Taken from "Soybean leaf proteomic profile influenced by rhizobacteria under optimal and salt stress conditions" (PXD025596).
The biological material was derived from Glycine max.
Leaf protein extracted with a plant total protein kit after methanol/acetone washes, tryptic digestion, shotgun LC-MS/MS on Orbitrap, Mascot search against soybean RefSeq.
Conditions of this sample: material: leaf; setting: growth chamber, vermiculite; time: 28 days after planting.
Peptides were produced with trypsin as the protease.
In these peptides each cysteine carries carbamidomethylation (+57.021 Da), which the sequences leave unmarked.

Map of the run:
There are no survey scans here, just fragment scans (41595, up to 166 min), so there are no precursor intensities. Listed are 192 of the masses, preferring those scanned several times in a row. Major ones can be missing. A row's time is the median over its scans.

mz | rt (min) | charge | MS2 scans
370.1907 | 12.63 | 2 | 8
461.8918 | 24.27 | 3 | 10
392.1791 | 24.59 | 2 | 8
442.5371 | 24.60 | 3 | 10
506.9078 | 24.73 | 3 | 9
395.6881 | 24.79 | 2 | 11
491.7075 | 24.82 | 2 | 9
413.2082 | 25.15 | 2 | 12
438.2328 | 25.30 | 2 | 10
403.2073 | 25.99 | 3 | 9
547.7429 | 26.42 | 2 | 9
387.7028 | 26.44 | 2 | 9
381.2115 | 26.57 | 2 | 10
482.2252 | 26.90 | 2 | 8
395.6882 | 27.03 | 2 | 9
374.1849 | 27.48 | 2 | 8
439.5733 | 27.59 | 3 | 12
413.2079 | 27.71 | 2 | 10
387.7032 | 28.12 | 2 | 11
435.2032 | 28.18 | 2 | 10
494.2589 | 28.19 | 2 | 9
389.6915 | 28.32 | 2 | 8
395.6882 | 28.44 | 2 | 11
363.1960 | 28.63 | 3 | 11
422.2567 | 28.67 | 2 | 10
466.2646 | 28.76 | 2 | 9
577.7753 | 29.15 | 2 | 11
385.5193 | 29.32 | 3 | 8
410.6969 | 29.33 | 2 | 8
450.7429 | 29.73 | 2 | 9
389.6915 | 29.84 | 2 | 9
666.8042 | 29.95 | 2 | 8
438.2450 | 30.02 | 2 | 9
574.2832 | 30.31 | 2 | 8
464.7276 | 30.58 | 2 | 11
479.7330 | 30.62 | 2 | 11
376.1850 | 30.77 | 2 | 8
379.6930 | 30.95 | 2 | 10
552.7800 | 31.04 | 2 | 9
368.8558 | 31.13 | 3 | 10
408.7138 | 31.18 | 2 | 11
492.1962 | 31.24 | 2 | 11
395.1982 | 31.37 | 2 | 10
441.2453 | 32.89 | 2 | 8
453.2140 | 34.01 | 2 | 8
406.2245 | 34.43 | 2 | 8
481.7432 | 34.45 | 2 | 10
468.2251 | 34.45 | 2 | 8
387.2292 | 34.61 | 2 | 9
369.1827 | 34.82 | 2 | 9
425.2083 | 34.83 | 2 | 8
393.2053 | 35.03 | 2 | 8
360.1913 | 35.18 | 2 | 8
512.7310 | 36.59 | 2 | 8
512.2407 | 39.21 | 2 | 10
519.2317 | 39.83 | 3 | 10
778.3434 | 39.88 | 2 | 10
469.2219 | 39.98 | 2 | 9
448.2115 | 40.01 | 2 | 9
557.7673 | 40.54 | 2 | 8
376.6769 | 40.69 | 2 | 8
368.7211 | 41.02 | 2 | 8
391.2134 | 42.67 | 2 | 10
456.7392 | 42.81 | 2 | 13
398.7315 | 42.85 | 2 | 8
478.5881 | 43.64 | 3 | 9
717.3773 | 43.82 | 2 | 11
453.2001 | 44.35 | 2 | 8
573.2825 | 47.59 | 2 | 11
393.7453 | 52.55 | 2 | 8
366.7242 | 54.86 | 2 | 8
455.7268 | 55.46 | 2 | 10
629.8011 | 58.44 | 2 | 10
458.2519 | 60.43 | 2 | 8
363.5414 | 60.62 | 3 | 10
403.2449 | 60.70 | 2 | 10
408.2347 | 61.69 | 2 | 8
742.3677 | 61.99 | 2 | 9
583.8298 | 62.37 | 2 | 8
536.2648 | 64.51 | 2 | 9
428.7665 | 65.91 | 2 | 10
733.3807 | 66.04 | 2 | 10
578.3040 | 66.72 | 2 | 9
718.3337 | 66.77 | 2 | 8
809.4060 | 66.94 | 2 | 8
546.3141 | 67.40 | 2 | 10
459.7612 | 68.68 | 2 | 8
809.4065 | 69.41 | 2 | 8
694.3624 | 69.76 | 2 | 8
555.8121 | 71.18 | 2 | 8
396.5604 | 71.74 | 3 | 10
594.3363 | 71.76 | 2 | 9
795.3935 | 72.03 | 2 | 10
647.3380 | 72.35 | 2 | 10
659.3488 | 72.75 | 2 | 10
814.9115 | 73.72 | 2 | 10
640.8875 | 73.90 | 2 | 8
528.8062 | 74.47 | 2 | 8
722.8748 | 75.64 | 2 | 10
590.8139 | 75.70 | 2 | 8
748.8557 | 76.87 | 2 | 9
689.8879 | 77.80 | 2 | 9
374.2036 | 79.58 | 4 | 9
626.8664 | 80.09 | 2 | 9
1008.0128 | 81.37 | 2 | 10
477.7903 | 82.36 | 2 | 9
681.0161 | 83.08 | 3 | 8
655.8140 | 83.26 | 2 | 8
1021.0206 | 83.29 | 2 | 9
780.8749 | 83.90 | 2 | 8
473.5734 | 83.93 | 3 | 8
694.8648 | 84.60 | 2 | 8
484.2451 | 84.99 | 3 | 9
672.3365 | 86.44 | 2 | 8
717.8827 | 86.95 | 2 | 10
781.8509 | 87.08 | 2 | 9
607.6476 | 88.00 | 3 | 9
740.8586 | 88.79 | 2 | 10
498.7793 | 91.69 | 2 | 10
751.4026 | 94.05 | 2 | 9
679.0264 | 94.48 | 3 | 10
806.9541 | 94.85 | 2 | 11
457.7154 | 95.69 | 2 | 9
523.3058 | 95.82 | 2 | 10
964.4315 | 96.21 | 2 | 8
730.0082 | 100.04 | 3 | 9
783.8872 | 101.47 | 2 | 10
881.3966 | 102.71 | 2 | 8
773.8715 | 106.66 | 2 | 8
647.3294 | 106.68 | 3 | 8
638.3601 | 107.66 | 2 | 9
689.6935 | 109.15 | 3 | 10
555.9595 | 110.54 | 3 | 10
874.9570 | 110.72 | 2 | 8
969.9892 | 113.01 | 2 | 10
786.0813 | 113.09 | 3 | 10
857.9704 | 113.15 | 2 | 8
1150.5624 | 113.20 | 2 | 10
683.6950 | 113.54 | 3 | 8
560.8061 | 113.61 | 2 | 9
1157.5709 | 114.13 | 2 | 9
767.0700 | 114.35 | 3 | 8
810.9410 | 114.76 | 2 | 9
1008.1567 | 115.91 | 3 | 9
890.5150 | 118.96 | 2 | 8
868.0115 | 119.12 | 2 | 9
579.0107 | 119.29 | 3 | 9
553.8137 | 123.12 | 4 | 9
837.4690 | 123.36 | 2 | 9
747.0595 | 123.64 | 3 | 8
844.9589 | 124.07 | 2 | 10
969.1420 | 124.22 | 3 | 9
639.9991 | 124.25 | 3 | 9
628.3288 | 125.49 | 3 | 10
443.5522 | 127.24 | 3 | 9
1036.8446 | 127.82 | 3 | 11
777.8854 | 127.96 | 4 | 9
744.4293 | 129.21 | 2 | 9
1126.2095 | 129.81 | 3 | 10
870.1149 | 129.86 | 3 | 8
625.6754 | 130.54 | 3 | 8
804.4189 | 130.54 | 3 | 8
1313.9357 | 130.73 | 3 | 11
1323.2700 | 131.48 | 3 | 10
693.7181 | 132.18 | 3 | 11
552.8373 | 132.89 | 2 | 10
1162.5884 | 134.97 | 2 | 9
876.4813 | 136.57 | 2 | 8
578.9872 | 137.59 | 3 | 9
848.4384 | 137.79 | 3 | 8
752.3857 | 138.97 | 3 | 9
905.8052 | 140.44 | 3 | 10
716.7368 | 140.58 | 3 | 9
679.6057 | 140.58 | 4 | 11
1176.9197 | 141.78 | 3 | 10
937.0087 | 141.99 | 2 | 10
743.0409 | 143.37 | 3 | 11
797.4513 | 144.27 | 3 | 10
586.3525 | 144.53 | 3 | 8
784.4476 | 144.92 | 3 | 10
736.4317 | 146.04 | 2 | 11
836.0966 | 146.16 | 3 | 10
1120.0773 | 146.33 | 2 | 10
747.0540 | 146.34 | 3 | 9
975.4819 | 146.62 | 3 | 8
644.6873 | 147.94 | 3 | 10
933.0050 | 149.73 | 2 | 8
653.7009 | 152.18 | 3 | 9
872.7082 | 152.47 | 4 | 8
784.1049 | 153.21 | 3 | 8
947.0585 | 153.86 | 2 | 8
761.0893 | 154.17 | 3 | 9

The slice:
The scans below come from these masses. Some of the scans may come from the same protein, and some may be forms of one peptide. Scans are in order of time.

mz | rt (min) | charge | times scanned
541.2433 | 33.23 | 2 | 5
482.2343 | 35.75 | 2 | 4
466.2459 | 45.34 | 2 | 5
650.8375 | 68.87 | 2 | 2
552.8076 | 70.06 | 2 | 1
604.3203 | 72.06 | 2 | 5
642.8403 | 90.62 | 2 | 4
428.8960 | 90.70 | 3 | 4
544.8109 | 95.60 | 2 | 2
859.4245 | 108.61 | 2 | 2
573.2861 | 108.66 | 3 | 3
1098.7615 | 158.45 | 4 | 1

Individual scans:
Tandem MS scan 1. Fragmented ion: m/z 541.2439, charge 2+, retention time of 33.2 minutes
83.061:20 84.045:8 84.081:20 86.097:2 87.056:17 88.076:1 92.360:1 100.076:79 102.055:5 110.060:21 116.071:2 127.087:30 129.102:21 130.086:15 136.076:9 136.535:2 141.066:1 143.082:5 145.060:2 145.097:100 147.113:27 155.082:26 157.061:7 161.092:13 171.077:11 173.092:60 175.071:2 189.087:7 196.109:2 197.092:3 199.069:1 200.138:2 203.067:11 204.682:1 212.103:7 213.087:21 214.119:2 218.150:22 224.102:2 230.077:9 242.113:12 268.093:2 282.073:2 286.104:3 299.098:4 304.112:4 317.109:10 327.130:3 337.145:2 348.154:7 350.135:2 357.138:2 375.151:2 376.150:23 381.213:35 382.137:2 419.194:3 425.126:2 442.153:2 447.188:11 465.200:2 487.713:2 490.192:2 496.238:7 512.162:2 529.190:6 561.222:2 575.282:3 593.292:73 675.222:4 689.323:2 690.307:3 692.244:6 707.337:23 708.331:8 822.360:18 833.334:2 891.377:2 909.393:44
Putative peptide: ATSDNPDYAK
Estimated confidence: near certain, 99%
Protein: Sedoheptulose-1,7-bisphosphatase, chloroplastic (LOC100788090, I1LMN5)
Ions assigned: a_2+ = 145.097 | y_5+ = 593.292 | b_2+ = 173.092 | y_8+ = 909.393 | y_3+ = 381.213 | y_1+ = 147.113 | b_2-H2O+ = 155.082 | int(PDY) = 376.150 | y_6+ = 707.337 | y_2+ = 218.150 | y_1-H2O+ = 129.102 | int(PD) = 213.087 | K-NH3 immonium = 84.081 | y_7+ = 822.360 | N immonium = 87.056 | y_1-NH3+ = 130.086 | int(TS-CO) = 161.092 | b_3-H2O+ = 242.113 | int(TS-H2O) = 171.077 | int(SD) = 203.067 | int(PDYA) = 447.188 | int(SDN) = 317.109 | int(DN) = 230.077 | Y immonium = 136.076 | y_4+ = 496.238 | int(TS) = 189.087 | int(NP) = 212.103 | int(SDN-H2O) = 299.098 | int(TSD) = 304.112 | int(TSD-H2O) = 286.104 | y_6-NH3+ = 690.307 | y_5-H2O+ = 575.282 | int(DNP) = 327.130 | int(SD-CO) = 175.071 | int(NPDY) = 490.192 | y_8-H2O+ = 891.377 | b_4-H2O+ = 357.138 | b_4+ = 375.151 | int(DNPD) = 442.153 | y_6-H2O+ = 689.323 | int(DYA) = 350.135 | y_2-H2O+ = 200.138

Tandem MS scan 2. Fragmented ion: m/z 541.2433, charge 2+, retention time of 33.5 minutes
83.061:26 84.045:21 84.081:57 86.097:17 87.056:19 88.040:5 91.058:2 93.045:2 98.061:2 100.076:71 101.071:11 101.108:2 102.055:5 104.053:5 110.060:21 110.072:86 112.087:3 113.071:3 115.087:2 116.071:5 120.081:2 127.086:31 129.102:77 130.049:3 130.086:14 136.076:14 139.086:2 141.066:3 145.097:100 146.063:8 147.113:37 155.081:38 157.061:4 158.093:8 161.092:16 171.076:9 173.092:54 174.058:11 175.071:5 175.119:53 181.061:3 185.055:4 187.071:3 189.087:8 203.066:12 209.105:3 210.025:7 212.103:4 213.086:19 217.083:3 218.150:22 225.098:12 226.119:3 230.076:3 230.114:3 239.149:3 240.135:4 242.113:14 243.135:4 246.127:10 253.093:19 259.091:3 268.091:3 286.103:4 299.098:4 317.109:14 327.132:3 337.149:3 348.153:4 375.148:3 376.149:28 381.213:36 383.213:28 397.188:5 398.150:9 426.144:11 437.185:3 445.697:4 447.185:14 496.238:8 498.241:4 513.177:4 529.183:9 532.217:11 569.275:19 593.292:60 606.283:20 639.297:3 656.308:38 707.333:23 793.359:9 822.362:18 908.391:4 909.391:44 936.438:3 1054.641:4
The same precursor as scan 1 and at about the same time. The peaks in common include that scan's y_1+, y_2+, y_3+, y_4+, y_5+, y_6+, y_7+ and y_8+.
Putative peptide: ATSDNPDYAK
Estimated confidence: near certain, 99%
Protein: Sedoheptulose-1,7-bisphosphatase, chloroplastic (LOC100788090, I1LMN5)
Ions assigned: a_2+ = 145.097 | y_1-H2O+ = 129.102 | y_5+ = 593.292 | K-NH3 immonium = 84.081 | b_2+ = 173.092 | y_8+ = 909.391 | b_2-H2O+ = 155.081 | y_1+ = 147.113 | y_3+ = 381.213 | int(PDY) = 376.149 | y_6+ = 707.333 | y_2+ = 218.150 | N immonium = 87.056 | y_7+ = 822.362 | y_1-NH3+ = 130.086 | int(PDYA) = 447.185 | b_3-H2O+ = 242.113 | int(SDN) = 317.109 | Y immonium = 136.076 | y_4+ = 496.238 | D immonium = 88.040 | int(SDN-H2O) = 299.098 | int(DNP) = 327.132 | b_4+ = 375.148 | K immonium = 101.108

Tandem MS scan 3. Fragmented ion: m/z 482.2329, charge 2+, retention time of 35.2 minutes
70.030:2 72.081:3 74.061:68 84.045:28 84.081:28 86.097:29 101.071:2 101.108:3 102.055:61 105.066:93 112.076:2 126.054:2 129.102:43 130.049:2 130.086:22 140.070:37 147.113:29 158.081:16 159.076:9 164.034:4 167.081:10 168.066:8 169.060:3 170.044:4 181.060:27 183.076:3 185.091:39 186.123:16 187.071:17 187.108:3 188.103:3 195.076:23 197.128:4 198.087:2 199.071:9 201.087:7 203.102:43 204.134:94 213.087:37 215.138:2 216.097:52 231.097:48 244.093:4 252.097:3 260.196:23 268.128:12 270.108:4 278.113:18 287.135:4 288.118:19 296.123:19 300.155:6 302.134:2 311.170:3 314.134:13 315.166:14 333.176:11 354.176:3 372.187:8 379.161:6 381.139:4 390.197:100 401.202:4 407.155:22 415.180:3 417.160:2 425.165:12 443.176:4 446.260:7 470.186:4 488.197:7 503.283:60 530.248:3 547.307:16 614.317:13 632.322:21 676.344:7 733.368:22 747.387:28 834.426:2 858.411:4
Putative peptide: ETTEIGEGK
Estimated confidence: near certain, 99%
Protein: Sedoheptulose-1,7-bisphosphatase, chloroplastic (LOC100788090, I1LMN5)
Ions assigned: y_4+ = 390.197 | y_2+ = 204.134 | T immonium = 74.061 | a_1+ = 102.055 | y_5+ = 503.283 | b_2+ = 231.097 | y_1-H2O+ = 129.102 | a_2+ = 203.102 | b_2-H2O+ = 213.087 | y_1+ = 147.113 | L/I immonium = 86.097 | K-NH3 immonium = 84.081 | E-H2O immonium = 84.045 | y_1-NH3+ = 130.086 | y_7+ = 733.368 | y_6+ = 632.322 | int(GE) = 187.071 | y_2-H2O+ = 186.123 | y_3-H2O+ = 315.166 | b_3-H2O+ = 314.134 | y_6-H2O+ = 614.317 | y_3+ = 333.176 | int(GE-CO) = 159.076 | y_4-H2O+ = 372.187 | int(EIG) = 300.155 | b_4-H2O+ = 443.176 | int(TEIG) = 401.202 | int(GEG) = 244.093 | y_2-NH3+ = 187.108 | int(GE-H2O) = 169.060 | K immonium = 101.108 | y_8+ = 834.426
Likely also present: SQAETGEIK, 2+, precursor 481.74. Ions: b_2+ = 216.097 | y_2+ = 260.196 | b_3+ = 287.135 | y_4+ = 446.260 | y_5+ = 547.307 | y_7+ = 747.387

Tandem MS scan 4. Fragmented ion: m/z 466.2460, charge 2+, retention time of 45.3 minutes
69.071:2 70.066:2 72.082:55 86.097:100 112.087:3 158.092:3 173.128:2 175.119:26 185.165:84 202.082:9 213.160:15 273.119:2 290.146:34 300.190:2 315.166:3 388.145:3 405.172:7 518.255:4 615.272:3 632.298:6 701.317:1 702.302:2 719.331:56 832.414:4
Putative peptide: VISNIDDR
Estimated confidence: near certain, 99%
Protein: a variant or close relative of Sedoheptulose-1,7-bisphosphatase, chloroplastic (LOC100788090, I1LMN5)
Ions assigned: L/I immonium = 86.097 | a_2+ = 185.165 | y_6+ = 719.331 | V immonium = 72.082 | y_2+ = 290.146 | y_1+ = 175.119 | b_2+ = 213.160 | int(SN) = 202.082 | y_3+ = 405.172 | y_5+ = 632.298 | y_7+ = 832.414 | y_4+ = 518.255 | y_3-NH3+ = 388.145 | R-NH3 immonium = 112.087 | y_1-NH3+ = 158.092 | y_5-NH3+ = 615.272 | int(ISN) = 315.166 | y_6-NH3+ = 702.302 | y_2-NH3+ = 273.119 | b_3+ = 300.190 | y_6-H2O+ = 701.317

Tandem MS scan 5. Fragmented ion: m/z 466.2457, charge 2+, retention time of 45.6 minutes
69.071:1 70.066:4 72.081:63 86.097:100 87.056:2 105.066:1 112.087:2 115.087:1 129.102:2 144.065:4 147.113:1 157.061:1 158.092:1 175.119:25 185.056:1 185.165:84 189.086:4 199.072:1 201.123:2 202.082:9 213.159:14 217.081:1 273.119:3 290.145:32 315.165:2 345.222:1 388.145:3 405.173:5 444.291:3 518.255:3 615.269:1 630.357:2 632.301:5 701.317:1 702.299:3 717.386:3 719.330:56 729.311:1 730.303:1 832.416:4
The same precursor as scan 4 and at about the same time. The peaks in common include that scan's b_2+, y_1+, y_2+, y_3+, y_4+, y_5+, y_6+ and y_7+.
Putative peptide: VISNIDDR
Estimated confidence: near certain, 99%
Protein: a variant or close relative of Sedoheptulose-1,7-bisphosphatase, chloroplastic (LOC100788090, I1LMN5)
Ions assigned: L/I immonium = 86.097 | a_2+ = 185.165 | V immonium = 72.081 | y_6+ = 719.330 | y_2+ = 290.145 | y_1+ = 175.119 | b_2+ = 213.159 | int(SN) = 202.082 | y_3+ = 405.173 | y_5+ = 632.301 | y_7+ = 832.416 | y_4+ = 518.255 | y_2-NH3+ = 273.119 | y_3-NH3+ = 388.145 | y_6-NH3+ = 702.299 | int(IS) = 201.123 | N immonium = 87.056 | R-NH3 immonium = 112.087 | int(ISN) = 315.165 | y_1-NH3+ = 158.092 | y_5-NH3+ = 615.269 | y_6-H2O+ = 701.317

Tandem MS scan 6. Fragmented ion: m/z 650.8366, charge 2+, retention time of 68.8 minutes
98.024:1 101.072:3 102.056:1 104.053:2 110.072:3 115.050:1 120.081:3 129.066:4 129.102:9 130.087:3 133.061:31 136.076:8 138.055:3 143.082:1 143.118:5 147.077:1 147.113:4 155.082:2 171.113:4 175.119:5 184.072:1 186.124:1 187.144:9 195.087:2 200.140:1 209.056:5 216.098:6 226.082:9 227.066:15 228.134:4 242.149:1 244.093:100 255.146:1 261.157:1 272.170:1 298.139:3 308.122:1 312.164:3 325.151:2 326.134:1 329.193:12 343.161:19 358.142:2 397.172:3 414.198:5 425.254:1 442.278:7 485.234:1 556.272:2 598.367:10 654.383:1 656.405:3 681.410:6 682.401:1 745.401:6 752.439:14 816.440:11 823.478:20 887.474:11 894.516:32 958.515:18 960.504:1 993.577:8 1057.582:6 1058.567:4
Putative peptide: DQVAAAM[+15.9949]GVLGPR
Estimated confidence: near certain, 99%
Protein: Sedoheptulose-1,7-bisphosphatase, chloroplastic (LOC100788090, I1LMN5)
Ions assigned: b_2+ = 244.093 | y_10-CH4SO+ = 894.516 | y_9-CH4SO+ = 823.478 | b_3+ = 343.161 | y_10+ = 958.515 | b_2-NH3+ = 227.066 | y_8-CH4SO+ = 752.439 | y_3+ = 329.193 | y_9+ = 887.474 | y_8+ = 816.440 | y_6+ = 598.367 | b_2-H2O+ = 226.082 | y_11-CH4SO+ = 993.577 | y_4+ = 442.278 | y_7+ = 745.401 | y_11+ = 1057.582 | a_2+ = 216.098 | b_4+ = 414.198 | y_1+ = 175.119 | int(VA-CO) = 143.118 | int(VA) = 171.113 | int(QV) = 228.134 | Q immonium = 101.072 | b_4-NH3+ = 397.172 | y_3-NH3+ = 312.164 | M immonium = 104.053 | b_3-H2O+ = 325.151 | b_6+ = 556.272 | int(GP) = 155.082 | int(AA) = 143.082 | int(VAA) = 242.149 | y_2+ = 272.170 | b_3-NH3+ = 326.134 | y_2-NH3+ = 255.146 | b_5+ = 485.234 | y_4-NH3+ = 425.254 | int(QV-CO) = 200.140

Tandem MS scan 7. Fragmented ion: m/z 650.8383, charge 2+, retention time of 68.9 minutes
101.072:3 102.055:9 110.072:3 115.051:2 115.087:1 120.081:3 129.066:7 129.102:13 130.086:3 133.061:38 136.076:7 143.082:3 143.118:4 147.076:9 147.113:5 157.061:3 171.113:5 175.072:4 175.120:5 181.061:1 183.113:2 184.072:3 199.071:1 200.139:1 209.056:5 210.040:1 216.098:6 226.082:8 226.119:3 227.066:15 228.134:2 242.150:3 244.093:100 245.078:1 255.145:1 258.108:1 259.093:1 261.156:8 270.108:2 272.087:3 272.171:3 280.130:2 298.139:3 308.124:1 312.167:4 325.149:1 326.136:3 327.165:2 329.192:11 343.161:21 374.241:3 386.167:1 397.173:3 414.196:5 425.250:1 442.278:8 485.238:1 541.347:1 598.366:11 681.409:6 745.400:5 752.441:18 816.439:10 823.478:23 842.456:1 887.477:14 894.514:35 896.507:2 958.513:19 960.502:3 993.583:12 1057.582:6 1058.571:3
The same precursor as scan 6 and at about the same time. Recurring here: that scan's y_3+, y_4+, y_6+, y_7+, y_8+, y_9+, y_10+ and y_11+.
Putative peptide: DQVAAAM[+15.9949]GVLGPR
Estimated confidence: near certain, 99%
Protein: Sedoheptulose-1,7-bisphosphatase, chloroplastic (LOC100788090, I1LMN5)
Ions assigned: b_2+ = 244.093 | y_10-CH4SO+ = 894.514 | y_9-CH4SO+ = 823.478 | b_3+ = 343.161 | y_10+ = 958.513 | y_8-CH4SO+ = 752.441 | b_2-NH3+ = 227.066 | y_9+ = 887.477 | y_11-CH4SO+ = 993.583 | y_3+ = 329.192 | y_6+ = 598.366 | y_8+ = 816.439 | y_4+ = 442.278 | b_2-H2O+ = 226.082 | y_11+ = 1057.582 | a_2+ = 216.098 | y_7-CH4SO+ = 681.409 | b_4+ = 414.196 | int(VA) = 171.113 | y_7+ = 745.400 | y_1+ = 175.120 | int(VA-CO) = 143.118 | y_3-NH3+ = 312.167 | y_2+ = 272.171 | Q immonium = 101.072 | int(VAA) = 242.150 | int(AA) = 143.082 | b_3-NH3+ = 326.136 | b_4-NH3+ = 397.173 | int(QV) = 228.134 | y_2-NH3+ = 255.145 | b_5+ = 485.238 | int(AA-CO) = 115.087 | y_4-NH3+ = 425.250 | int(QV-CO) = 200.139 | b_3-H2O+ = 325.149 | y_5+ = 541.347

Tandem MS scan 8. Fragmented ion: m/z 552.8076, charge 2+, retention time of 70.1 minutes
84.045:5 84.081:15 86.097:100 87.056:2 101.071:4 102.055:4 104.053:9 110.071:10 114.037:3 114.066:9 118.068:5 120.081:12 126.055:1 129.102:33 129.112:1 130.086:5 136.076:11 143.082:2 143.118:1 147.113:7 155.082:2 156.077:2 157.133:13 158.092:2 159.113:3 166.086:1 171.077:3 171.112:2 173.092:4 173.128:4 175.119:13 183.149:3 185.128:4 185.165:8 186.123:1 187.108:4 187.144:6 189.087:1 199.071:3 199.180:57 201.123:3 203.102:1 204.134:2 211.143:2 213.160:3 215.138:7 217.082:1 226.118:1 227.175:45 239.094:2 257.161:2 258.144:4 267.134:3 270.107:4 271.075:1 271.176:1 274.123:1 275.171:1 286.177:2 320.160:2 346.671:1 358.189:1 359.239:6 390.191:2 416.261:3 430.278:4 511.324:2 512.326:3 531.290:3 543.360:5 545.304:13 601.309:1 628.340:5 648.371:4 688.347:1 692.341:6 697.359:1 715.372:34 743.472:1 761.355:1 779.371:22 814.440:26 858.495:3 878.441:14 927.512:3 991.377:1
Putative peptide: LLVSM[+15.9949]GEALR
Estimated confidence: near certain, 99%
Protein: Sedoheptulose-1,7-bisphosphatase, chloroplastic (LOC100788090, I1LMN5)
Ions assigned: L/I immonium = 86.097 | a_2+ = 199.180 | b_2+ = 227.175 | y_7-CH4SO+ = 715.372 | y_8-CH4SO+ = 814.440 | y_7+ = 779.371 | y_8+ = 878.441 | int(AL-CO) = 157.133 | y_1+ = 175.119 | y_5+ = 545.304 | M immonium = 104.053 | int(LV-CO) = 185.165 | y_6+ = 692.341 | y_3+ = 359.239 | y_6-CH4SO+ = 628.340 | E-H2O immonium = 84.045 | int(AL) = 185.128 | int(VS) = 187.108 | E immonium = 102.055 | int(VS-CO) = 159.113 | int(LV) = 213.160 | y_7++ = 390.191 | y_1-NH3+ = 158.092 | y_6++ = 346.671 | R immonium = 129.112 | y_2-NH3+ = 271.176 | y_7-H2O+ = 761.355 | y_7-CH4SO++ = 358.189

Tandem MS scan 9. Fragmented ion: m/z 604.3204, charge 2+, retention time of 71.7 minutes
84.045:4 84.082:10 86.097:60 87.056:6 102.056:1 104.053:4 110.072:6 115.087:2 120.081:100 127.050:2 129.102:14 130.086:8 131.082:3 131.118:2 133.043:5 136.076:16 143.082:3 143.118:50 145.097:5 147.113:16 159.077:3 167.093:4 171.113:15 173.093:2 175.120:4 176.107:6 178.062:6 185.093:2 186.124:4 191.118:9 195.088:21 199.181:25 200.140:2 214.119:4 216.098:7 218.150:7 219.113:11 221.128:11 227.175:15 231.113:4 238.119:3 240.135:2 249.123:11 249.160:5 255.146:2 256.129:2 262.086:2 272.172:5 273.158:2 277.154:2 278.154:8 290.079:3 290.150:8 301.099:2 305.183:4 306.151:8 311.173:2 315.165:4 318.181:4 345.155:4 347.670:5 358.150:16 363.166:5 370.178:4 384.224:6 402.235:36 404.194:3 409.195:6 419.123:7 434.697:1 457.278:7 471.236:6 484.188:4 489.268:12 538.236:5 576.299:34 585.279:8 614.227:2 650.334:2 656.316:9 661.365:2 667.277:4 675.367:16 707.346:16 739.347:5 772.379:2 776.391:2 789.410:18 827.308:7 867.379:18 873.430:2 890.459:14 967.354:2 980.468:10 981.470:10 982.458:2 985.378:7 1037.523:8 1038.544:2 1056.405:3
Putative peptide: GIFTNVSSPSAK
Estimated confidence: near certain, 99%
Protein: a variant or close relative of Sedoheptulose-1,7-bisphosphatase, chloroplastic (LOC100788090, I1LMN5)
Ions assigned: F immonium = 120.081 | L/I immonium = 86.097 | a_2+ = 143.118 | y_4+ = 402.235 | y_6+ = 576.299 | y_8+ = 789.410 | y_7+ = 675.367 | y_1+ = 147.113 | b_2+ = 171.113 | y_1-H2O+ = 129.102 | y_9+ = 890.459 | y_5+ = 489.268 | int(FT-CO) = 221.128 | int(FT) = 249.123 | K-NH3 immonium = 84.082 | y_1-NH3+ = 130.086 | y_10+ = 1037.523 | y_2+ = 218.150 | int(TN) = 216.098 | y_4-H2O+ = 384.224 | N immonium = 87.056 | int(FTN) = 363.166 | int(NV) = 214.119 | int(FT-H2O) = 231.113 | b_3+ = 318.181 | y_3+ = 305.183 | int(TNV) = 315.165 | int(FTN-H2O) = 345.155 | int(NV-CO) = 186.124 | int(SA-CO) = 131.082 | int(SA) = 159.077 | int(PSA-H2O) = 238.119 | int(SP) = 185.093 | y_2-H2O+ = 200.140 | y_8-NH3+ = 772.379 | int(PSA) = 256.129 | y_9-NH3+ = 873.430
Likely also present: GHYLNATAGTCEEMMK, 3+, precursor 604.93. Ions: b_2+ = 195.088 | y_2+ = 278.154 | b_3+ = 358.150 | y_3+ = 409.195 | b_4+ = 471.236 | y_4+ = 538.236 | b_5+ = 585.279 | b_6+ = 656.316 | y_5+ = 667.277 | y_6+ = 827.308 | y_8+ = 985.378

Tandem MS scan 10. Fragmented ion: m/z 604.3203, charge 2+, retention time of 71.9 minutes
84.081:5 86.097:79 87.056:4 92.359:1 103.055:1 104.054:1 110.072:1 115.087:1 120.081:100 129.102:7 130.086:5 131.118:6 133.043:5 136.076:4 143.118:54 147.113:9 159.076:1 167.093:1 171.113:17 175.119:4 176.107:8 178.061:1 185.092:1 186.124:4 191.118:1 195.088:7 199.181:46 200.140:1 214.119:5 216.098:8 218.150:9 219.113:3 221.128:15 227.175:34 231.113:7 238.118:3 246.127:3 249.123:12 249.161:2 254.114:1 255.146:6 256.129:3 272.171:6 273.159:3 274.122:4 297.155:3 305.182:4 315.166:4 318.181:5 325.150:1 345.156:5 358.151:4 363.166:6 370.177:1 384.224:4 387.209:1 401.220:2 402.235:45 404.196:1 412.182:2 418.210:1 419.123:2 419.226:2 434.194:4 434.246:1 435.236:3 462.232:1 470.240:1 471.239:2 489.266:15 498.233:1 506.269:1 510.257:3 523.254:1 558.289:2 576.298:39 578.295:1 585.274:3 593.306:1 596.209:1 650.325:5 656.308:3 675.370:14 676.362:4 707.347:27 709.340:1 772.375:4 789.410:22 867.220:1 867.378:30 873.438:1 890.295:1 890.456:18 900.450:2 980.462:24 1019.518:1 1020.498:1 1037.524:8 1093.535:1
The same precursor as scan 9 and at about the same time. Shared peaks include scan 9's y_3+, y_4+, y_5+, y_6+, y_7+, y_8+, y_9+ and y_10+.
Putative peptide: GIFTNVSSPSAK
Estimated confidence: near certain, 99%
Protein: a variant or close relative of Sedoheptulose-1,7-bisphosphatase, chloroplastic (LOC100788090, I1LMN5)
Ions assigned: F immonium = 120.081 | L/I immonium = 86.097 | a_2+ = 143.118 | y_4+ = 402.235 | y_6+ = 576.298 | y_8+ = 789.410 | y_9+ = 890.456 | b_2+ = 171.113 | y_5+ = 489.266 | int(FT-CO) = 221.128 | y_7+ = 675.370 | int(FT) = 249.123 | y_2+ = 218.150 | y_1+ = 147.113 | y_10+ = 1037.524 | int(TN) = 216.098 | int(FT-H2O) = 231.113 | y_1-H2O+ = 129.102 | int(FTN) = 363.166 | y_1-NH3+ = 130.086 | b_3+ = 318.181 | K-NH3 immonium = 84.081 | int(FTN-H2O) = 345.156 | int(NV) = 214.119 | int(NV-CO) = 186.124 | y_3+ = 305.182 | y_4-H2O+ = 384.224 | int(TNV) = 315.166 | N immonium = 87.056 | y_10-H2O++ = 510.257 | int(PSA-H2O) = 238.118 | int(PSA) = 256.129 | int(TNV-H2O) = 297.155 | y_6-H2O+ = 558.289 | b_4-H2O+ = 401.220 | b_4+ = 419.226 | int(SP) = 185.092 | y_10-NH3+ = 1020.498 | y_10-H2O+ = 1019.518 | int(FTNV) = 462.232 | y_9-NH3+ = 873.438 | int(SA) = 159.076 | y_2-H2O+ = 200.140

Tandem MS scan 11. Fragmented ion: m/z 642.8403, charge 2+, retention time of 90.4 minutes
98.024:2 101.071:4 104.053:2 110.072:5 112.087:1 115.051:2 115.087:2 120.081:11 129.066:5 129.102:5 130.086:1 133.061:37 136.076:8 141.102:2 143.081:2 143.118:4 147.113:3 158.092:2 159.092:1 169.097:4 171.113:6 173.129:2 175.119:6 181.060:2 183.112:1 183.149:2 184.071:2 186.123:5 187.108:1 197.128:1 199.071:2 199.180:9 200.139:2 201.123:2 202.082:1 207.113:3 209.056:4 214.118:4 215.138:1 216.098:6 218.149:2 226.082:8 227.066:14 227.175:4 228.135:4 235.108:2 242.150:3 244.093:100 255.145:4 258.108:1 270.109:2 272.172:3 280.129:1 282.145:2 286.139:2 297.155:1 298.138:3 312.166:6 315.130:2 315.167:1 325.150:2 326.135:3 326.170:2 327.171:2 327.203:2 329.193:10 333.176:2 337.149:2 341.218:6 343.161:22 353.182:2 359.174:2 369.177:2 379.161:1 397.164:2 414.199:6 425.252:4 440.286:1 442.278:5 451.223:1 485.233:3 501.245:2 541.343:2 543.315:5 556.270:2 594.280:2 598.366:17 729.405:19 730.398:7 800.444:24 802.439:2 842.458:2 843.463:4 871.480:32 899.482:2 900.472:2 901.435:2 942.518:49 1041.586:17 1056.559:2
Compared with scan 6, this peptide measures about 15.99 Da lighter. The peaks in common include scan 6's b_4+, b_5+, b_6+, y_1+, y_2+, y_3+, y_4+ and y_6+. Moved by the same mass: scan 6's y_7+ to 729.405, y_8+ to 800.444, y_9+ to 871.480, y_10+ to 942.518, y_11+ to 1041.586.
Putative peptide: DQVAAAMGVLGPR
Estimated confidence: near certain, 99%
Protein: Sedoheptulose-1,7-bisphosphatase, chloroplastic (LOC100788090, I1LMN5)
Ions assigned: b_2+ = 244.093 | y_10+ = 942.518 | y_9+ = 871.480 | y_8+ = 800.444 | b_3+ = 343.161 | y_7+ = 729.405 | y_11+ = 1041.586 | y_6+ = 598.366 | b_2-NH3+ = 227.066 | y_3+ = 329.193 | b_2-H2O+ = 226.082 | y_3-NH3+ = 312.166 | b_4+ = 414.199 | a_2+ = 216.098 | y_1+ = 175.119 | int(VA) = 171.113 | y_4+ = 442.278 | int(VA-CO) = 143.118 | int(AAA) = 214.118 | Q immonium = 101.071 | y_2-NH3+ = 255.145 | y_4-NH3+ = 425.252 | int(QV) = 228.135 | y_2+ = 272.172 | b_3-NH3+ = 326.135 | int(VAA) = 242.150 | b_5+ = 485.233 | int(AA) = 143.081 | b_3-H2O+ = 325.150 | y_5+ = 541.343 | int(QV-CO) = 200.139 | int(GVLG) = 327.203 | int(AA-CO) = 115.087 | M immonium = 104.053 | y_1-NH3+ = 158.092 | b_6+ = 556.270 | int(AMGV) = 359.174 | R-NH3 immonium = 112.087 | a_3+ = 315.167
Likely also present: IINVIGEPIDAK, 2+, precursor 641.37. Ions: y_1+ = 147.113 | y_2+ = 218.149 | b_2+ = 227.175 | y_3+ = 333.176 | b_3+ = 341.218 | b_4+ = 440.286 | y_5+ = 543.315 | y_8+ = 842.458

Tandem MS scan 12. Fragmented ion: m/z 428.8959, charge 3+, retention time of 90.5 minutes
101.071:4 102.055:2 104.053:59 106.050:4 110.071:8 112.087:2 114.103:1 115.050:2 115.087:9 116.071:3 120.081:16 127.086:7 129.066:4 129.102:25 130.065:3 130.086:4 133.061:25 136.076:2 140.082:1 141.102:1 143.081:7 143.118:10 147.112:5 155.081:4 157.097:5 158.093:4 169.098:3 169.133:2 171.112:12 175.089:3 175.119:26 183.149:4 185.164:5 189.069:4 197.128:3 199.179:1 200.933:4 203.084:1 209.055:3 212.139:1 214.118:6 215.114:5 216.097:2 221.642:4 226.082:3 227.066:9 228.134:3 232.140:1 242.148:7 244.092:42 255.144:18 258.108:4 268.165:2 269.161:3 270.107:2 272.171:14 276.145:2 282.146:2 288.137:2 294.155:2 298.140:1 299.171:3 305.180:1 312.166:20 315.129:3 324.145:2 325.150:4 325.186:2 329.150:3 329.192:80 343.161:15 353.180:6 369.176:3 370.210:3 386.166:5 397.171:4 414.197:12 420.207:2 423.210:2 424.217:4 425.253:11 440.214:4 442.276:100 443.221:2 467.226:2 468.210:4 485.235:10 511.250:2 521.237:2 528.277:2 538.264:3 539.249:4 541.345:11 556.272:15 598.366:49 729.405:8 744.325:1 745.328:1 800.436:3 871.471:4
Same neutral mass as scan 11, in a different charge state and at about the same time. Shared peaks include scan 11's y_1+, y_2+, y_3+, y_4+, y_5+, y_6+, y_7+ and y_8+.
Putative peptide: DQVAAAMGVLGPR
Estimated confidence: near certain, 99%
Protein: Sedoheptulose-1,7-bisphosphatase, chloroplastic (LOC100788090, I1LMN5)
Ions assigned: y_4+ = 442.276 | y_3+ = 329.192 | M immonium = 104.053 | y_6+ = 598.366 | b_2+ = 244.092 | y_1+ = 175.119 | int(GV-CO) = 129.102 | y_3-NH3+ = 312.166 | y_2-NH3+ = 255.144 | b_3+ = 343.161 | b_6+ = 556.272 | y_2+ = 272.171 | int(VA) = 171.112 | b_4+ = 414.197 | y_5+ = 541.345 | y_4-NH3+ = 425.253 | b_5+ = 485.235 | int(VA-CO) = 143.118 | b_2-NH3+ = 227.066 | int(AA-CO) = 115.087 | y_7+ = 729.405 | int(AA) = 143.081 | int(VAA) = 242.148 | int(GP-CO) = 127.086 | int(AAA) = 214.118 | int(GV) = 157.097 | b_3-H2O+ = 325.150 | int(MG) = 189.069 | b_5-NH3+ = 468.210 | int(GP) = 155.081 | b_4-NH3+ = 397.171 | y_4++ = 221.642 | b_6-NH3+ = 539.249 | Q immonium = 101.071 | y_1-NH3+ = 158.093 | int(QVA) = 299.171 | b_6-H2O+ = 538.264 | b_2-H2O+ = 226.082 | int(AM-CO) = 175.089 | y_8+ = 800.436 | int(QV) = 228.134 | int(QVAA) = 370.210 | a_6+ = 528.277 | a_2+ = 216.097 | R-NH3 immonium = 112.087 | int(MGV) = 288.137 | int(LGP) = 268.165 | b_5-H2O+ = 467.226 | int(AM) = 203.084

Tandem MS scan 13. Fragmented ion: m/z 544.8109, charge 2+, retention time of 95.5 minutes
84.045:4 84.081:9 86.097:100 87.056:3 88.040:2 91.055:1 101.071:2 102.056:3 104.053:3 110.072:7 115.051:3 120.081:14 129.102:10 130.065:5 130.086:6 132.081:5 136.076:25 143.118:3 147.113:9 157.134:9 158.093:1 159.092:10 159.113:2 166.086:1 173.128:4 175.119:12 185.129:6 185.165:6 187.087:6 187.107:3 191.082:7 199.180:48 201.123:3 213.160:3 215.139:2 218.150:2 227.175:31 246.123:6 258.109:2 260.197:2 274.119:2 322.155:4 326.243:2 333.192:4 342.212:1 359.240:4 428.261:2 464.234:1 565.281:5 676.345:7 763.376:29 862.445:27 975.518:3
Compared with scan 8, this peptide measures about 15.99 Da lighter. Shared peaks include scan 8's b_2+, y_1+ and y_3+. Moved by the same mass: scan 8's y_6+ to 676.345, y_7+ to 763.376, y_8+ to 862.445.
Putative peptide: LLVSMGEALR
Estimated confidence: near certain, 99%
Protein: Sedoheptulose-1,7-bisphosphatase, chloroplastic (LOC100788090, I1LMN5)
Ions assigned: L/I immonium = 86.097 | a_2+ = 199.180 | b_2+ = 227.175 | y_7+ = 763.376 | y_8+ = 862.445 | y_1+ = 175.119 | int(AL-CO) = 157.134 | y_6+ = 676.345 | int(AL) = 185.129 | int(LV-CO) = 185.165 | y_3+ = 359.240 | E-H2O immonium = 84.045 | int(VS) = 187.107 | E immonium = 102.056 | int(LV) = 213.160 | M immonium = 104.053 | int(VS-CO) = 159.113 | int(GEA) = 258.109 | b_3+ = 326.243 | y_1-NH3+ = 158.093 | y_3-NH3+ = 342.212

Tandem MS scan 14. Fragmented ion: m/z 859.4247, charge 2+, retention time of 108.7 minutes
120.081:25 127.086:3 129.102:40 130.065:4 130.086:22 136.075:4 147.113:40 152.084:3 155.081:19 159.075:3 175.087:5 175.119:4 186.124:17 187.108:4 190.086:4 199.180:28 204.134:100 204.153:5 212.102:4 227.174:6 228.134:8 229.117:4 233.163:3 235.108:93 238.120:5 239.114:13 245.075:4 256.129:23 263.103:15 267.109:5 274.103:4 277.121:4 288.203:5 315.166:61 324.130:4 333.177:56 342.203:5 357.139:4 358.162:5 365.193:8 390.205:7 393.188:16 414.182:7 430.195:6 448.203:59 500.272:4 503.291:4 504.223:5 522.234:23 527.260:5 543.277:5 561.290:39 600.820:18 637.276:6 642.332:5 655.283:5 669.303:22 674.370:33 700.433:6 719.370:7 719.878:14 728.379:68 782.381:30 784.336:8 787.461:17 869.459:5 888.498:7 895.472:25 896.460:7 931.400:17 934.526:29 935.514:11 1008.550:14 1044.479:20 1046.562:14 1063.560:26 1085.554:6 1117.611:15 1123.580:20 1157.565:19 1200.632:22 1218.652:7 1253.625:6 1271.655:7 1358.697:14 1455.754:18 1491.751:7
Putative peptide: DFPGTHEFLLLDEGK
Estimated confidence: near certain, 99%
Protein: Sedoheptulose-1,7-bisphosphatase, chloroplastic (LOC100788090, I1LMN5)
Ions assigned: y_2+ = 204.134 | a_2+ = 235.108 | y_13++ = 728.379 | y_3-H2O+ = 315.166 | y_4+ = 448.203 | y_3+ = 333.177 | y_1-H2O+ = 129.102 | y_1+ = 147.113 | y_5+ = 561.290 | y_6+ = 674.370 | y_8+ = 934.526 | int(LL-CO) = 199.180 | y_9+ = 1063.560 | F immonium = 120.081 | int(PGTHE) = 522.234 | int(PGT) = 256.129 | y_1-NH3+ = 130.086 | int(PGTHEF) = 669.303 | y_10+ = 1200.632 | b_9+ = 1044.479 | int(PG) = 155.081 | b_10+ = 1157.565 | y_13+ = 1455.754 | y_10++ = 600.820 | b_8+ = 931.400 | y_7+ = 787.461 | y_2-H2O+ = 186.124 | int(PGTH) = 393.188 | b_2+ = 263.103 | y_12+ = 1358.697 | int(TH) = 239.114 | b_7+ = 784.336 | int(EFL) = 390.205 | y_13-H2O++ = 719.370 | int(LL) = 227.174 | y_4-H2O+ = 430.195 | b_6-H2O+ = 637.276 | int(HE) = 267.109 | b_6+ = 655.283 | y_11-H2O++ = 642.332 | int(LDE) = 358.162 | int(PGT-H2O) = 238.120 | int(LLD) = 342.203 | int(HEFL) = 527.260 | y_5-H2O+ = 543.277 | int(DE) = 245.075 | int(EFLL) = 503.291 | int(EF) = 277.121 | y_2-NH3+ = 187.108 | int(LD) = 229.117 | int(GT) = 159.075 | int(PG-CO) = 127.086

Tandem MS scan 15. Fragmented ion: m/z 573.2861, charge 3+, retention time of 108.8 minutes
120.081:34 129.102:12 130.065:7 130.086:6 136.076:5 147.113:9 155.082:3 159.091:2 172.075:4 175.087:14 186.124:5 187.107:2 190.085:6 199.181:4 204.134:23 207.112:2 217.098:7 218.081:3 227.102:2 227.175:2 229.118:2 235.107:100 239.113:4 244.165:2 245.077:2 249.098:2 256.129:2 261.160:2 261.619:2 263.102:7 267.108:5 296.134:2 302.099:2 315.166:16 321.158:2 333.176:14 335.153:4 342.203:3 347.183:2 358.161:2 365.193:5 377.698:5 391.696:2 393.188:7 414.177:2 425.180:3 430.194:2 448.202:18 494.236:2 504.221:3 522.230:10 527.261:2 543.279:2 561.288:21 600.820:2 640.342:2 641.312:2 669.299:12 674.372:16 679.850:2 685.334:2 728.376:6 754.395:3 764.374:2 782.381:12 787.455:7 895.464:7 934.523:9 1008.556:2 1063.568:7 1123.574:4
The same neutral mass as scan 14, at another charge and at about the same time. Shared peaks include scan 14's y_4+, y_5+, y_6+, y_7+, y_8+, y_9+, y_10++ and y_13++.
Putative peptide: DFPGTHEFLLLDEGK
Estimated confidence: near certain, 99%
Protein: Sedoheptulose-1,7-bisphosphatase, chloroplastic (LOC100788090, I1LMN5)
Ions assigned: a_2+ = 235.107 | F immonium = 120.081 | y_2+ = 204.134 | y_5+ = 561.288 | y_4+ = 448.202 | y_6+ = 674.372 | y_3-H2O+ = 315.166 | y_3+ = 333.176 | y_1-H2O+ = 129.102 | int(PGTHEF) = 669.299 | int(PGTHE) = 522.230 | y_1+ = 147.113 | y_8+ = 934.523 | int(PGTH) = 393.188 | y_7+ = 787.455 | y_9+ = 1063.568 | b_2+ = 263.102 | y_13++ = 728.376 | y_1-NH3+ = 130.086 | y_2-H2O+ = 186.124 | int(HE) = 267.108 | int(TH) = 239.113 | int(LL-CO) = 199.181 | int(PG) = 155.082 | int(GTHE) = 425.180 | int(LLD) = 342.203 | int(HEFL) = 527.261 | int(LL) = 227.175 | int(PGT) = 256.129 | y_4-H2O+ = 430.194 | int(LD) = 229.118 | int(DEG) = 302.099 | int(HEF) = 414.177 | int(GTH) = 296.134 | int(DE) = 245.077 | y_12++ = 679.850 | int(FL) = 261.160 | y_5-H2O+ = 543.279 | int(LDE) = 358.161 | y_10++ = 600.820 | int(HE-H2O) = 249.098 | y_2-NH3+ = 187.107

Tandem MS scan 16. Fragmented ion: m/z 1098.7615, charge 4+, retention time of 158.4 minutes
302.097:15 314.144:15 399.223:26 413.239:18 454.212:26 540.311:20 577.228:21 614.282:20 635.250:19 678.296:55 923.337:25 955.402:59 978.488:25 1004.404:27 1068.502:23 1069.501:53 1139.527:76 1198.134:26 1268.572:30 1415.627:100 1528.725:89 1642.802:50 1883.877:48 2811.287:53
Putative peptide: TASCGGTQCVNTFGDEQLAVDLLANQLLFEALNYSHFCK
Estimated confidence: very likely, 90%
Protein: Sedoheptulose-1,7-bisphosphatase, chloroplastic (LOC100788090, I1LMN5)
Ions assigned: y_11+ = 1415.627 | y_12+ = 1528.725 | y_9+ = 1139.527 | y_7+ = 955.402 | y_5+ = 678.296 | y_15+ = 1883.877 | y_10+ = 1268.572 | b_10-H2O+ = 1004.404 | y_3+ = 454.212 | int(LAVD) = 399.223 | b_9+ = 923.337 | y_8+ = 1068.502 | b_7+ = 635.250 | int(DLLA) = 413.239 | int(ANQ) = 314.144 | int(GDE) = 302.097

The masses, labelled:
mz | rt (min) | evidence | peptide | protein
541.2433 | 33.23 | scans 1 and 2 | ATSDNPDYAK | Sedoheptulose-1,7-bisphosphatase, chloroplastic (I1LMN5)
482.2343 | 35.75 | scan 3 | ETTEIGEGK | Sedoheptulose-1,7-bisphosphatase, chloroplastic (I1LMN5)
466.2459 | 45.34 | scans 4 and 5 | VISNIDDR | a variant or close relative of Sedoheptulose-1,7-bisphosphatase, chloroplastic (I1LMN5)
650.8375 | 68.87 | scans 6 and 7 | DQVAAAM[+15.9949]GVLGPR | Sedoheptulose-1,7-bisphosphatase, chloroplastic (I1LMN5)
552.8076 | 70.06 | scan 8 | LLVSM[+15.9949]GEALR | Sedoheptulose-1,7-bisphosphatase, chloroplastic (I1LMN5)
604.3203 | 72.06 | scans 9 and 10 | GIFTNVSSPSAK | a variant or close relative of Sedoheptulose-1,7-bisphosphatase, chloroplastic (I1LMN5)
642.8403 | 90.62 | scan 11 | DQVAAAMGVLGPR | Sedoheptulose-1,7-bisphosphatase, chloroplastic (I1LMN5)
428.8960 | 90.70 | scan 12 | DQVAAAMGVLGPR | Sedoheptulose-1,7-bisphosphatase, chloroplastic (I1LMN5)
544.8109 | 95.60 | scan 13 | LLVSMGEALR | Sedoheptulose-1,7-bisphosphatase, chloroplastic (I1LMN5)
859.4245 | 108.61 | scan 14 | DFPGTHEFLLLDEGK | Sedoheptulose-1,7-bisphosphatase, chloroplastic (I1LMN5)
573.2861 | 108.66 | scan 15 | DFPGTHEFLLLDEGK | Sedoheptulose-1,7-bisphosphatase, chloroplastic (I1LMN5)
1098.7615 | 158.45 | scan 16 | TASCGGTQCVNTFGDEQLAVDLLANQLLFEALNYSHFCK | Sedoheptulose-1,7-bisphosphatase, chloroplastic (I1LMN5)

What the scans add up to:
- Scans 1, 2, 3, 4, 5, 6, 7, 8, 9, 10, 11, 12, 13, 14, 15 and 16: 8 peptides of Sedoheptulose-1,7-bisphosphatase, chloroplastic (LOC100788090, I1LMN5) or of its close relatives.